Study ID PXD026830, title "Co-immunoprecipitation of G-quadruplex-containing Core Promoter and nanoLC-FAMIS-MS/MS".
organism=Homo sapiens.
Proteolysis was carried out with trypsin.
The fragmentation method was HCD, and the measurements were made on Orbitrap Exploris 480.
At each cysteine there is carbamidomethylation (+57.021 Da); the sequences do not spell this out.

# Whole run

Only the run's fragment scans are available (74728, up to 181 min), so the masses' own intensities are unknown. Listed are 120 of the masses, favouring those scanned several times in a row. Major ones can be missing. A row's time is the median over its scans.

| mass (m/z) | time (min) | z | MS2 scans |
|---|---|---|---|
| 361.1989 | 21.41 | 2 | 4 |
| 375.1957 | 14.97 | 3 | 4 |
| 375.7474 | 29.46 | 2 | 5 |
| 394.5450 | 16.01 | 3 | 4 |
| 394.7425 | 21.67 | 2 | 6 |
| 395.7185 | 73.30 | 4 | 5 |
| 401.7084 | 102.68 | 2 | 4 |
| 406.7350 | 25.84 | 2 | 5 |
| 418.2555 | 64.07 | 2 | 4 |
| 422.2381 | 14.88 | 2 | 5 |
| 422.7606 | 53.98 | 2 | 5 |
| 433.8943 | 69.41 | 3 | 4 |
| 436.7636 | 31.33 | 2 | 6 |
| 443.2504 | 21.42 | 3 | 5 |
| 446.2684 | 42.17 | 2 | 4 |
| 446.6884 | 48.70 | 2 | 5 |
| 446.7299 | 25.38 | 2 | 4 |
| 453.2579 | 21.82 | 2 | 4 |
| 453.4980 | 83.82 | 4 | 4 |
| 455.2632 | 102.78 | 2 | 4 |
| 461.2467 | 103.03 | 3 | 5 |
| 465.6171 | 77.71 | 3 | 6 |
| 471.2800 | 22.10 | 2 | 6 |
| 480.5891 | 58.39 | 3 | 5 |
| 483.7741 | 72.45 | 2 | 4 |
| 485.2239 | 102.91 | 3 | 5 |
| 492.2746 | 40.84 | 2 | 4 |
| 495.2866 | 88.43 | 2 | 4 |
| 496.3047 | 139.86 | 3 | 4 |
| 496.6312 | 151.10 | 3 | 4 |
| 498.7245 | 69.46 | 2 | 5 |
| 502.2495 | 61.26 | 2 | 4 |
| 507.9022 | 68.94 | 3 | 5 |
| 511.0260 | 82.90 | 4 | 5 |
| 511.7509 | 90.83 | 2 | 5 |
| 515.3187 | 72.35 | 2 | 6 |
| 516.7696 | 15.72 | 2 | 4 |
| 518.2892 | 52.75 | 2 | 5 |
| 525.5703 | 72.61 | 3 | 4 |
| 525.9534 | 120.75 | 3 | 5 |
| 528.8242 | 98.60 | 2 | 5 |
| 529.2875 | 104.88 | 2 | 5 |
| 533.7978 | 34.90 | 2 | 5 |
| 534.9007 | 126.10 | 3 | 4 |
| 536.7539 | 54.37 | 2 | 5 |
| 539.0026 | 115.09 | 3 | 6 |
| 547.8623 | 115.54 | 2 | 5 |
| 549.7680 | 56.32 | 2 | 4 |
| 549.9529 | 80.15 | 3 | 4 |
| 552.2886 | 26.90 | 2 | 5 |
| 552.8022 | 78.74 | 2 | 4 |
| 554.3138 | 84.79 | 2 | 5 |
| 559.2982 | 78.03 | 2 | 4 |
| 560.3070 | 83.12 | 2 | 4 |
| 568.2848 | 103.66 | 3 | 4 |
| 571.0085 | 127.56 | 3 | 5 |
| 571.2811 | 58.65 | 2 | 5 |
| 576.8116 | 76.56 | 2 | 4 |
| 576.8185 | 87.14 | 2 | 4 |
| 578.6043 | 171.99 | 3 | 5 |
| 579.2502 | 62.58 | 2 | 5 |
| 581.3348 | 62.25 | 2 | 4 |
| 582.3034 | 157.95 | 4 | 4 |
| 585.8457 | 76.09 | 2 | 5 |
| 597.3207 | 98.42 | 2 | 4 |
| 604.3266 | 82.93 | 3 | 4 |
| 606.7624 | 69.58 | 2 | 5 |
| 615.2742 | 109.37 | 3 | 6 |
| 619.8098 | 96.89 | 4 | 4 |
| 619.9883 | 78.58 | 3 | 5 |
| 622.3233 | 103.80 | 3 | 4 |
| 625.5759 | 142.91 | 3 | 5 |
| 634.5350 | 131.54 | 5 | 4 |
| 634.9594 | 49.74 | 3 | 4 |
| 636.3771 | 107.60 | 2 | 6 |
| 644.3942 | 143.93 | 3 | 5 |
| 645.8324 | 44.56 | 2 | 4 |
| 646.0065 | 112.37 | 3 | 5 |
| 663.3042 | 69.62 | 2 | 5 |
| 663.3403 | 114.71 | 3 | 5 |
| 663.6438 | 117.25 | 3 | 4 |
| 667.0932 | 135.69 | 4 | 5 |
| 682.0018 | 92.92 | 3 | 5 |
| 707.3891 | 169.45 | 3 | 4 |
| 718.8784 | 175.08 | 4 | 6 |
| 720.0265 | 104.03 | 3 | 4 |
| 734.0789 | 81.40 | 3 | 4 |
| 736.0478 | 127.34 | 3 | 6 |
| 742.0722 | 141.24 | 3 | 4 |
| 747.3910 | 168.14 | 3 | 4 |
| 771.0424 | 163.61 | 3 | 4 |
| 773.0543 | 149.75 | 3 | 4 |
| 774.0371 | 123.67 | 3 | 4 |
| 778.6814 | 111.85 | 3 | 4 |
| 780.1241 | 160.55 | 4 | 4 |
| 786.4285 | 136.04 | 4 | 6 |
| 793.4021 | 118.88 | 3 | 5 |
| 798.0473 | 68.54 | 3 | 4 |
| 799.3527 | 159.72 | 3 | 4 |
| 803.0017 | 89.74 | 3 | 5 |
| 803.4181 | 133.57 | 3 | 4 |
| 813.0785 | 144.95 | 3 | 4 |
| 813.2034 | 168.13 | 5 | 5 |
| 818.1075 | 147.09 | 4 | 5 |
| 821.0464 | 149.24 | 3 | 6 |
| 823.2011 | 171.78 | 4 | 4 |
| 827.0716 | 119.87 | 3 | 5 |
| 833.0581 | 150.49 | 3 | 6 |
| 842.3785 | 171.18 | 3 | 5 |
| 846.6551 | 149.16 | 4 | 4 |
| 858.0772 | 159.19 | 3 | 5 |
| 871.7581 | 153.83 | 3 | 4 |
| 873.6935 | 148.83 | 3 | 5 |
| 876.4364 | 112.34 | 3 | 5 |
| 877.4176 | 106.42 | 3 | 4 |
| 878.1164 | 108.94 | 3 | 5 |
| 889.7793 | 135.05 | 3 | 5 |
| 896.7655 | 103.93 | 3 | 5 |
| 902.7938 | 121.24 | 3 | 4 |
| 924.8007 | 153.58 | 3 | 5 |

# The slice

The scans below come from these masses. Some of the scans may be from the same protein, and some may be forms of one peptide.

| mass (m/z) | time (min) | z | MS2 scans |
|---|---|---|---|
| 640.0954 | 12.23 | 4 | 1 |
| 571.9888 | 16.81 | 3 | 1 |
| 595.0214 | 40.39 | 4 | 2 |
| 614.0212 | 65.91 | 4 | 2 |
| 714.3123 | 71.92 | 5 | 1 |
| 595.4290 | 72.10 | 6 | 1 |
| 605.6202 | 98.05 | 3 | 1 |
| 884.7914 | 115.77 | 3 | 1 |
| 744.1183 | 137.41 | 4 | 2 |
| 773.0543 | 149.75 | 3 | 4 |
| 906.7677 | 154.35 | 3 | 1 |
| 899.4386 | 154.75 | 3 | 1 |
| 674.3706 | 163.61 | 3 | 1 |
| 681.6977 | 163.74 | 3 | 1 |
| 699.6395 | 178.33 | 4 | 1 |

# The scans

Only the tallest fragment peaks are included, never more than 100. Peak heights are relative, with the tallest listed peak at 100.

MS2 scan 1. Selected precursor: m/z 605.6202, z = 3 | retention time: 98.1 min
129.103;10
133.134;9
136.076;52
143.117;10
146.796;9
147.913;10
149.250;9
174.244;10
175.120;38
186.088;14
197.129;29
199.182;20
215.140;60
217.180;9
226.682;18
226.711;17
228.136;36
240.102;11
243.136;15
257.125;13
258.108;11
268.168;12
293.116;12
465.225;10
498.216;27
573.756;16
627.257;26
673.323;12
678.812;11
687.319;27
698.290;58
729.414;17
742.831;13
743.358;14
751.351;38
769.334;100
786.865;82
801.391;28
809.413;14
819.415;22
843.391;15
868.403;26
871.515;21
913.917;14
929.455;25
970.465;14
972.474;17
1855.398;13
Fragment annotation: none made
Call: no peptide assigned

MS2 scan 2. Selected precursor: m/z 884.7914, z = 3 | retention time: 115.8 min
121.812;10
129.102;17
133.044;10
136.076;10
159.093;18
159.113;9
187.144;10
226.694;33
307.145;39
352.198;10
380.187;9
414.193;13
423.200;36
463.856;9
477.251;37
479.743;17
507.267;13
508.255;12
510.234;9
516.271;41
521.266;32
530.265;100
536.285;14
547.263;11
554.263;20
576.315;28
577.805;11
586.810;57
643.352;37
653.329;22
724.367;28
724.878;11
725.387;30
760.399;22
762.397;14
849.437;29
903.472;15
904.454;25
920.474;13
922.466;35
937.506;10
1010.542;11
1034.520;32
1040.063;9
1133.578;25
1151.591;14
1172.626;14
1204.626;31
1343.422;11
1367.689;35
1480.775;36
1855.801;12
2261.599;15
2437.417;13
Fragment annotation: y2 = 307.145, y4 = 477.251, y5 = 576.315, y6 = 762.397, y7 = 849.437, y8 = 920.474, y9 = 1034.520, y10 = 1133.578, y11 = 1204.626, y12 = 1367.689, y13 = 1480.775, b3 = 352.198, b5 = 554.263, b6 = 653.329, b7 = 724.367, b9 = 922.466, b10(2+) = 530.265, b11 = 1172.626, b11(2+) = 586.810, b12(2+) = 643.352, b13(2+) = 724.878, b14(2+) = 760.399, y1-18 = 129.102, b9-18 = 904.454, b10-18(2+) = 521.266, b11-18(2+) = 577.805, a2 = 187.144, imm. C(cam) = 133.044, imm. Y = 136.076, imm. W = 159.093
Call: ITHSDVAPTHILYAVNASWVGLCK (99%)

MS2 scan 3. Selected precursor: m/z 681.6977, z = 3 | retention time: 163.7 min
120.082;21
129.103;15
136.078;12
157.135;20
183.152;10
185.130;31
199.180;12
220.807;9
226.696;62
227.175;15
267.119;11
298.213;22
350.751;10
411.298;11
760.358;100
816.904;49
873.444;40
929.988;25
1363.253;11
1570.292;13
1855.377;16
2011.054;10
Fragment annotation: y13(2+) = 760.358, y14(2+) = 816.904, y15(2+) = 873.444, y16(2+) = 929.988, b2 = 185.130, b3 = 298.213, b4 = 411.298, a2 = 157.135, int LL-28 = 199.180, int LL = 227.175, imm. F = 120.082
Call: ALLLLPVEQGFTFSGICR + a sodium ion in place of a proton (+21.982 Da) (site open) (40%) / other (60%)

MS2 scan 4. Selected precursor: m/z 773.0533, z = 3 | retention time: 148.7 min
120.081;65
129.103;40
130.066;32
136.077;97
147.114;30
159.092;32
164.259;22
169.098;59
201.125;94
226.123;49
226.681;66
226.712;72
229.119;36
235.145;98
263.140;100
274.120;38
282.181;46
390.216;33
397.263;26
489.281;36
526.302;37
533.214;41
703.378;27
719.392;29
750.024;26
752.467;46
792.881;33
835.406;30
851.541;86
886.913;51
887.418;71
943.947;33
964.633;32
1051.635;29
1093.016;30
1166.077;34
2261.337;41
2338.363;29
Fragment annotation: y1 = 147.114, y3 = 397.263, y4 = 526.302, y6 = 752.467, y7 = 851.541, y8 = 964.633, y9 = 1051.635, b2 = 274.120, b4 = 533.214, y1-18 = 129.103, imm. F = 120.081, imm. W = 159.092
Call: WSMQNFSPQCSIVLLEHLK (99%)

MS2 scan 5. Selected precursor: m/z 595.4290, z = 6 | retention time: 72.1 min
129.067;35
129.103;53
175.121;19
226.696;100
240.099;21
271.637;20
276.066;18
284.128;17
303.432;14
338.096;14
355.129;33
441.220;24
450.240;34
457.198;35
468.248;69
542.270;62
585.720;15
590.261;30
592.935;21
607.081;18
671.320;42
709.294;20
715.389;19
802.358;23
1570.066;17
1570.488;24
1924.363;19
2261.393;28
Fragment annotation: y1 = 175.121, y3 = 441.220, y4 = 542.270, y4(2+) = 271.637, y5 = 671.320, y6 = 802.358, y11(2+) = 709.294, y7-17(2+) = 457.198, b2-17 = 240.099, b3-17 = 355.129, b10-18(2+) = 590.261
Call: QQDMISHDELMVHEETVKNDEEQMETHER (60%) / other (40%)

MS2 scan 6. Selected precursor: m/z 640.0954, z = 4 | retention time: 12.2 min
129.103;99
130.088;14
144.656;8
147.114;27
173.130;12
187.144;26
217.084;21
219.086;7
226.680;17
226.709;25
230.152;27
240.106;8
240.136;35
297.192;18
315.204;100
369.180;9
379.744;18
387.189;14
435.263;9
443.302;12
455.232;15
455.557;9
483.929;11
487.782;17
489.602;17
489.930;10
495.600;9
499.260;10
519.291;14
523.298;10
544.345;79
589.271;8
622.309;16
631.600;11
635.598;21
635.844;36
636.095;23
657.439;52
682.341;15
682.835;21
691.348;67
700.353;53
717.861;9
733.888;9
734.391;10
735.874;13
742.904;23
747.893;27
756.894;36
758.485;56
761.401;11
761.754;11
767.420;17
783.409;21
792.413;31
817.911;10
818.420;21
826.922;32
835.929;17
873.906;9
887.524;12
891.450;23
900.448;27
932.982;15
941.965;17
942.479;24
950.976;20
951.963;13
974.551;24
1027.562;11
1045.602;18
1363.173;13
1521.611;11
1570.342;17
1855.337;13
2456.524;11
Fragment annotation: y1 = 147.114, y3 = 315.204, y4 = 443.302, y5 = 544.345, y6 = 657.439, y7 = 758.485, y7(2+) = 379.744, y8 = 887.524, y9 = 974.551, y9(2+) = 487.782, y10 = 1045.602, y10(2+) = 523.298, y21(3+) = 767.420, b3 = 387.189, b12(2+) = 700.353, b13(2+) = 756.894, b14(2+) = 792.413, b15(2+) = 835.929, b16(2+) = 900.448, b17(2+) = 950.976, y1-18 = 129.103, y1-17 = 130.088, y3-18 = 297.192, y8-18(2+) = 435.263, b2-18 = 240.136, b3-18 = 369.180, b12-18(2+) = 691.348, b13-18(2+) = 747.893, b14-18(2+) = 783.409, b15-18(2+) = 826.922, b16-18(2+) = 891.450, b17-18(2+) = 941.965, a2 = 230.152, precursor-18(4+) = 635.598, precursor-17(4+) = 635.844, int SE = 217.084, precursor-17(4+) iso1 = 636.095
Call: EKENTNKRPSQSIASETLTKPAK (99%)

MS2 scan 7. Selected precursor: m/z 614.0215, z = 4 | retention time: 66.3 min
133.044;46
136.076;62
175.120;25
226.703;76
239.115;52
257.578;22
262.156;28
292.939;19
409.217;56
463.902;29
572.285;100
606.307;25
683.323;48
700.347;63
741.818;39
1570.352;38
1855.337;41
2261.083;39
Fragment annotation: y1 = 175.120, y2 = 262.156, y3 = 409.217, y4 = 572.285, y5 = 700.347, b2 = 239.115, y5-17 = 683.323, imm. C(cam) = 133.044, imm. Y = 136.076
Call: THSGEKPYQCEYCLQYFSR (90%)

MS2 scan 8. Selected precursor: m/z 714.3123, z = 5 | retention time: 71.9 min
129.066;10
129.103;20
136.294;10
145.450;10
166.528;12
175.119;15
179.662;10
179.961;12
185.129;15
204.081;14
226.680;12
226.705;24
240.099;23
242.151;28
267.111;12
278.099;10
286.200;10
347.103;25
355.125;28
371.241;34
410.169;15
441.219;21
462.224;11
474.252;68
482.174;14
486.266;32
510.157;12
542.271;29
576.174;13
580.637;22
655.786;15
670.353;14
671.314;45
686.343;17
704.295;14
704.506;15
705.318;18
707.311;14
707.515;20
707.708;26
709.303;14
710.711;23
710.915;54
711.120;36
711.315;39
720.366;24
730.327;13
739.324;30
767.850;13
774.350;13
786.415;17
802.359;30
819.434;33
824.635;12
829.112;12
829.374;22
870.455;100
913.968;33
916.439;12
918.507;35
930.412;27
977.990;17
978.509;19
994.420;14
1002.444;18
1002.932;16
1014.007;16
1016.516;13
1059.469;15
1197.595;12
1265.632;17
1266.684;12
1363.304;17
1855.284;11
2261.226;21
Fragment annotation: y1 = 175.119, y3 = 441.219, y4 = 542.271, y5 = 671.314, y6 = 802.359, y7 = 930.412, y8 = 1059.469, y16(2+) = 1002.444, b2-17 = 240.099, b3-17 = 355.125, b11-18(2+) = 655.786, b12-18(2+) = 705.318, b13-17(2+) = 774.350, b17-18(2+) = 1002.932, precursor-18(5+) = 710.711, precursor-17(5+) = 710.915, precursor-17(5+) iso1 = 711.120, precursor-17(5+) iso2 = 711.315
Call: QQDMISHDELMVHEETVKNDEEQMETHER (90%)

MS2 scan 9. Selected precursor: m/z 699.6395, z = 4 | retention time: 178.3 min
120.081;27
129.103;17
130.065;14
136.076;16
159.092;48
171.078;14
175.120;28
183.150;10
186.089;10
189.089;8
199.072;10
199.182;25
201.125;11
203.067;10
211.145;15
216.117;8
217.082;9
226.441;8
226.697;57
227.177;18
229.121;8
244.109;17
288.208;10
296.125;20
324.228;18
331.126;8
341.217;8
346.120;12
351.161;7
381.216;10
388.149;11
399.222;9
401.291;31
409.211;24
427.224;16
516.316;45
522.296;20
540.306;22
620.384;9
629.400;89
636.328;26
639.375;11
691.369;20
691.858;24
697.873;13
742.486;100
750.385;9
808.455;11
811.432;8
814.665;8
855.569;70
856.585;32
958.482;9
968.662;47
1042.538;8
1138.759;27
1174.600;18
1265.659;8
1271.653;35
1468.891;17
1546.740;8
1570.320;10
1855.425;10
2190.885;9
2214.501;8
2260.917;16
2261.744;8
Fragment annotation: y1 = 175.120, y2 = 288.208, y3 = 401.291, y4 = 516.316, y5 = 629.400, y6 = 742.486, y7 = 855.569, y8 = 968.662, y10 = 1138.759, y13 = 1468.891, b2 = 217.082, b4 = 427.224, b5 = 540.306, b6 = 639.375, b10 = 1042.538, b2-18 = 199.072, b3-18 = 296.125, b4-18 = 409.211, b5-18 = 522.296, a2 = 189.089, int PL-28 = 183.150, int QG = 186.089, int LI-28 = 199.182, int ID-28 = 201.125, int SD = 203.067, int PL = 211.145, int LI = 227.177, int ID = 229.121, int GW = 244.109, int PLI = 324.228, int SDQ = 331.126, int SDQG = 388.149, imm. W = 159.092
Call: ESPLIVNTMGWVSDQGLLLLIDLIR (99%)

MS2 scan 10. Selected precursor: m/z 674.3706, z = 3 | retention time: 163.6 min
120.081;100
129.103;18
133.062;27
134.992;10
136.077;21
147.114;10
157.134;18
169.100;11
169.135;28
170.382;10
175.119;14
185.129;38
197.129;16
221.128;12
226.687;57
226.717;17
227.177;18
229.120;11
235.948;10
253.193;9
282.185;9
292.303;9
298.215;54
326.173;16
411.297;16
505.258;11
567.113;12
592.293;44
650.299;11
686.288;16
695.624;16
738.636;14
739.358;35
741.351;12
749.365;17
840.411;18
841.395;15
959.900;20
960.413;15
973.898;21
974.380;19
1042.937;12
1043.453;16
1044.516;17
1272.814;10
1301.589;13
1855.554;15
Fragment annotation: y1 = 175.119, y4 = 505.258, y5 = 592.293, y6 = 739.358, y7 = 840.411, y11 = 1301.589, y13(2+) = 749.365, b2 = 185.129, b3 = 298.215, b4 = 411.297, a2 = 157.134, int PV-28 = 169.135, int PV = 197.129, int LL = 227.177, int VE = 229.120, int PVE = 326.173, imm. F = 120.081
Call: ALLLLPVEQGFTFSGICR (99%)

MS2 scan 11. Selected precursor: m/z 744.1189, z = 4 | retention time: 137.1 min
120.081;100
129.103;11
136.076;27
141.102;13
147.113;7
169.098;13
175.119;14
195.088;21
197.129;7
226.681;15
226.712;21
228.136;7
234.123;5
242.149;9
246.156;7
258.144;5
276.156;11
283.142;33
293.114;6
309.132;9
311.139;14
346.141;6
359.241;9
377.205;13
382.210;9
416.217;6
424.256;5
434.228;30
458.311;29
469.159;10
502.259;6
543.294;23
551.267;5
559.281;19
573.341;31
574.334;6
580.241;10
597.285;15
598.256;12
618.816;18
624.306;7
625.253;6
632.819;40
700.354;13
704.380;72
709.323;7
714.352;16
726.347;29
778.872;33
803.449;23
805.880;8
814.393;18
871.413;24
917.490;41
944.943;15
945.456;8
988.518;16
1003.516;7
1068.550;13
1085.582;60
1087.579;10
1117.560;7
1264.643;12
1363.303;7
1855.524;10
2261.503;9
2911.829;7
Fragment annotation: y1 = 175.119, y2 = 246.156, y3 = 359.241, y4 = 458.311, y5 = 573.341, y6 = 704.380, y7 = 803.449, y8 = 917.490, y9 = 988.518, y10 = 1085.582, y10(2+) = 543.294, b2 = 195.088, b3 = 309.132, b4 = 469.159, b9 = 1003.516, b9(2+) = 502.259, b10 = 1117.560, b10(2+) = 559.281, b11 = 1264.643, b11(2+) = 632.819, b12(2+) = 714.352, b13(2+) = 778.872, b14(2+) = 814.393, b15(2+) = 871.413, b16(2+) = 944.943, y10-17 = 1068.550, y13-18(2+) = 700.354, b11-17(2+) = 624.306, b14-17(2+) = 805.880, int PA-28 = 141.102, int PA = 169.098, int PV = 197.129, int LN = 228.136, int PAN = 283.142, int YE = 293.114, int FY = 311.139, int PANV = 382.210, int PVLN = 424.256, imm. F = 120.081, imm. Y = 136.076
Call: GHNCPKPVLNFYEANFPANVMDVIAR (99%)

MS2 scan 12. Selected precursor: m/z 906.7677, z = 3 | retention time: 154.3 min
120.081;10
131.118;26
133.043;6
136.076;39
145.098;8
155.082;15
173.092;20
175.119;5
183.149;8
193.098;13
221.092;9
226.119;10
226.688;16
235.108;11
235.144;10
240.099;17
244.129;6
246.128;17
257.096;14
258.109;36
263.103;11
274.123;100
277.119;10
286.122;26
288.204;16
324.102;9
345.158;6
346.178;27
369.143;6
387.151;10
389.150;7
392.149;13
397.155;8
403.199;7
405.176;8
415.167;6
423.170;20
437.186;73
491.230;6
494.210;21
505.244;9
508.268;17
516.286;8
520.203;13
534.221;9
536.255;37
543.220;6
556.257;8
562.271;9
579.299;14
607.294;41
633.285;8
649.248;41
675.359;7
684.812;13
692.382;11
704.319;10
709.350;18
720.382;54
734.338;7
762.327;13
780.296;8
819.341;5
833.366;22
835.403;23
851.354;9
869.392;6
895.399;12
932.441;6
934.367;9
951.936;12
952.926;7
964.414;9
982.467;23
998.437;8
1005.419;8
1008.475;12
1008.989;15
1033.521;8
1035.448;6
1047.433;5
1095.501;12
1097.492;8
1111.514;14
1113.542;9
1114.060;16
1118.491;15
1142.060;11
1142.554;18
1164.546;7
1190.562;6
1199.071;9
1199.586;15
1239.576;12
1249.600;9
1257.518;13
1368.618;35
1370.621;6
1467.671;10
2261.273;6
Fragment annotation: none made
Call: none found

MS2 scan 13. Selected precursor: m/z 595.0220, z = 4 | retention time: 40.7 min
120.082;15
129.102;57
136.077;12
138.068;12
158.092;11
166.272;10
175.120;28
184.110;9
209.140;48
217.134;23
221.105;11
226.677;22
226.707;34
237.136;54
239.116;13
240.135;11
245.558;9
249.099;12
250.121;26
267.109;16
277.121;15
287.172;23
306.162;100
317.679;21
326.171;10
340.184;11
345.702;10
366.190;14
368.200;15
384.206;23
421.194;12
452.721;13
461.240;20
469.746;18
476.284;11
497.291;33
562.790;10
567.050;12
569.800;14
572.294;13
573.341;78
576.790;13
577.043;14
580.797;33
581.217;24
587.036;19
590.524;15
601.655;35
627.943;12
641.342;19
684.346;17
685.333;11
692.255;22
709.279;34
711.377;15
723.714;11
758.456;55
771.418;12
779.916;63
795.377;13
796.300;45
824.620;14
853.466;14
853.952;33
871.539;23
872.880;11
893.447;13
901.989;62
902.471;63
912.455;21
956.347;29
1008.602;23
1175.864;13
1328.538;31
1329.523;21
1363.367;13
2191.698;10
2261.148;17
Fragment annotation: y1 = 175.120, y2 = 306.162, y3 = 421.194, y4 = 581.217, y5 = 709.279, y6 = 796.300, y7 = 956.347, y10 = 1328.538, b2 = 237.136, b3 = 384.206, b4 = 497.291, b5(2+) = 317.679, b6(2+) = 368.200, b8(2+) = 461.240, b12(2+) = 711.377, y1-17 = 158.092, y5-17 = 692.255, b3-18 = 366.190, a2 = 209.140, precursor-18(4+) = 590.524, imm. F = 120.082
Call: HVFIHTGEKPFQCSQCDMR (99%)

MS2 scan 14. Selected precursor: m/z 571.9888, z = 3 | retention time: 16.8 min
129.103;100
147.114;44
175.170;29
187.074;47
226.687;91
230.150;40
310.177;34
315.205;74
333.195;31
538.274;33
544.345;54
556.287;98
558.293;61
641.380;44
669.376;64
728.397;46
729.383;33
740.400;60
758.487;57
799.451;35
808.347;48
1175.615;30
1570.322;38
Against scan 6, this peptide measures about 843.41 Da lighter. Shared peaks include that scan's y1, y3, y5 and y7.
Fragment annotation: y1 = 147.114, y3 = 315.205, y5 = 544.345, y7 = 758.487, b5 = 556.287, b6 = 669.376, b7 = 740.400, y1-18 = 129.103, b5-18 = 538.274, a6 = 641.380, int TK = 230.150
Call: RPSQSIASETLTKPAK (90%)

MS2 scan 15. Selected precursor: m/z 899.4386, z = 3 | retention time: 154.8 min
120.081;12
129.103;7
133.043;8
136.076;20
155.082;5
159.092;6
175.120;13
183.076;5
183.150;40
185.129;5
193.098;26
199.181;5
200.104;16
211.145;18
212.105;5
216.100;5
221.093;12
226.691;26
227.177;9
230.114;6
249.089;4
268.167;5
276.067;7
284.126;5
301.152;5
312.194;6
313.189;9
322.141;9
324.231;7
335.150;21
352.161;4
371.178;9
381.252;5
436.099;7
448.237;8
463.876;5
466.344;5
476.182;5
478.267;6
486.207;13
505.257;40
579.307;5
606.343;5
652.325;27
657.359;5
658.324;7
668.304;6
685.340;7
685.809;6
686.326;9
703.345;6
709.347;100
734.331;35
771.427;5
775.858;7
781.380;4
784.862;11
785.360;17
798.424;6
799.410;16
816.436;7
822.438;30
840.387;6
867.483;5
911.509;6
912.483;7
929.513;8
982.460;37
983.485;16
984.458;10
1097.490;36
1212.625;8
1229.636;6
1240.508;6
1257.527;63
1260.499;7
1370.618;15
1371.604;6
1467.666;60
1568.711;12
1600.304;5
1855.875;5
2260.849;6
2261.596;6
Fragment annotation: y1 = 175.120, y2 = 335.150, y3 = 448.237, y4 = 505.257, y5 = 652.325, y6 = 709.347, y7 = 822.438, y8 = 982.460, y9 = 1097.490, y10 = 1257.527, y11 = 1370.618, y11(2+) = 685.809, y12 = 1467.666, y12(2+) = 734.331, y13 = 1568.711, y13(2+) = 784.862, b2 = 221.093, b3 = 322.141, b7 = 703.345, b8 = 816.436, b9 = 929.513, b12 = 1229.636, y10-17 = 1240.508, y13-18(2+) = 775.858, y14-17(2+) = 840.387, b5-17 = 476.182, b7-18 = 685.340, b7-17 = 686.326, b8-18 = 798.424, b8-17 = 799.410, b9-18 = 911.509, b9-17 = 912.483, b12-17 = 1212.625, a2 = 193.098, int GP = 155.082, int PI-28 = 183.150, int LA = 185.129, int IL-28 = 199.181, int AQ = 200.104, int PI = 211.145, int QT-18 = 212.105, int TN = 216.100, int IL = 227.177, int QT = 230.114, int GPI = 268.167, int CD = 276.067, int AQT = 301.152, int TPI = 312.194, int LAQ = 313.189, int PIL = 324.231, int PIC = 371.178, int GPIL = 381.252, int CDC = 436.099, int PICD = 486.207, imm. F = 120.081, imm. C(cam) = 133.043, imm. Y = 136.076, y13(2+) iso1 = 785.360
Call: GYTNGPILLAQTPICDCLGFGICR (99%)

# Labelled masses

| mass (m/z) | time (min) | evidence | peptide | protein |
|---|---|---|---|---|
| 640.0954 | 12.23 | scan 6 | EKENTNKRPSQSIASETLTKPAK | LCOR |
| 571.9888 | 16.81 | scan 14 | RPSQSIASETLTKPAK | LCOR |
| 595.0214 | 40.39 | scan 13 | HVFIHTGEKPFQCSQCDMR | ZNF148 |
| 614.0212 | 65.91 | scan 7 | THSGEKPYQCEYCLQYFSR | ZNF148 |
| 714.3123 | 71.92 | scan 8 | QQDMISHDELMVHEETVKNDEEQMETHER | ZNF148 |
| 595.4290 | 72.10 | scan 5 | QQDMISHDELMVHEETVKNDEEQMETHER (uncertain) | ZNF148, if the peptide is right |
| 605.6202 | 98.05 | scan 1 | not assigned | - |
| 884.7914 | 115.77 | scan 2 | ITHSDVAPTHILYAVNASWVGLCK | NOL9 |
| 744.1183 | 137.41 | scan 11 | GHNCPKPVLNFYEANFPANVMDVIAR | DDX5 |
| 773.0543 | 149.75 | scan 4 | WSMQNFSPQCSIVLLEHLK | NOL9 |
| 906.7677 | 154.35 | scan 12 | not assigned | - |
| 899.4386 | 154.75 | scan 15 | GYTNGPILLAQTPICDCLGFGICR | NOL9 |
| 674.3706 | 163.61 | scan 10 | ALLLLPVEQGFTFSGICR | NOL9 |
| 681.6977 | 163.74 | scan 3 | ALLLLPVEQGFTFSGICR with a sodium ion in place of a proton (+21.982 Da); the site is not settled (only a guess) | NOL9, if the peptide is right |
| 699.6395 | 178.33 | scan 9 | ESPLIVNTMGWVSDQGLLLLIDLIR | NOL9 |

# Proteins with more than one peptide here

- Scans 2, 4, 9, 10 and 15: 5 peptides of Polynucleotide 5'-hydroxyl-kinase NOL9 (NOL9, Q5SY16). These scans cover residues 124-141, 210-228, 400-424, 559-582 and 589-612 of its 702 residues. Scan 3 may belong here too.
- Scans 6 and 14: 2 peptides of Isoform 3 of Ligand-dependent corepressor (LCOR, Q96JN0-3). These scans cover residues 1474-1496 of its 1557 residues.
- Scans 7, 8 and 13: 3 peptides of Zinc finger protein 148 (ZNF148, Q9UQR1). These scans cover residues 71-99, 189-207 and 248-266 of its 794 residues. Scan 5 may belong here too.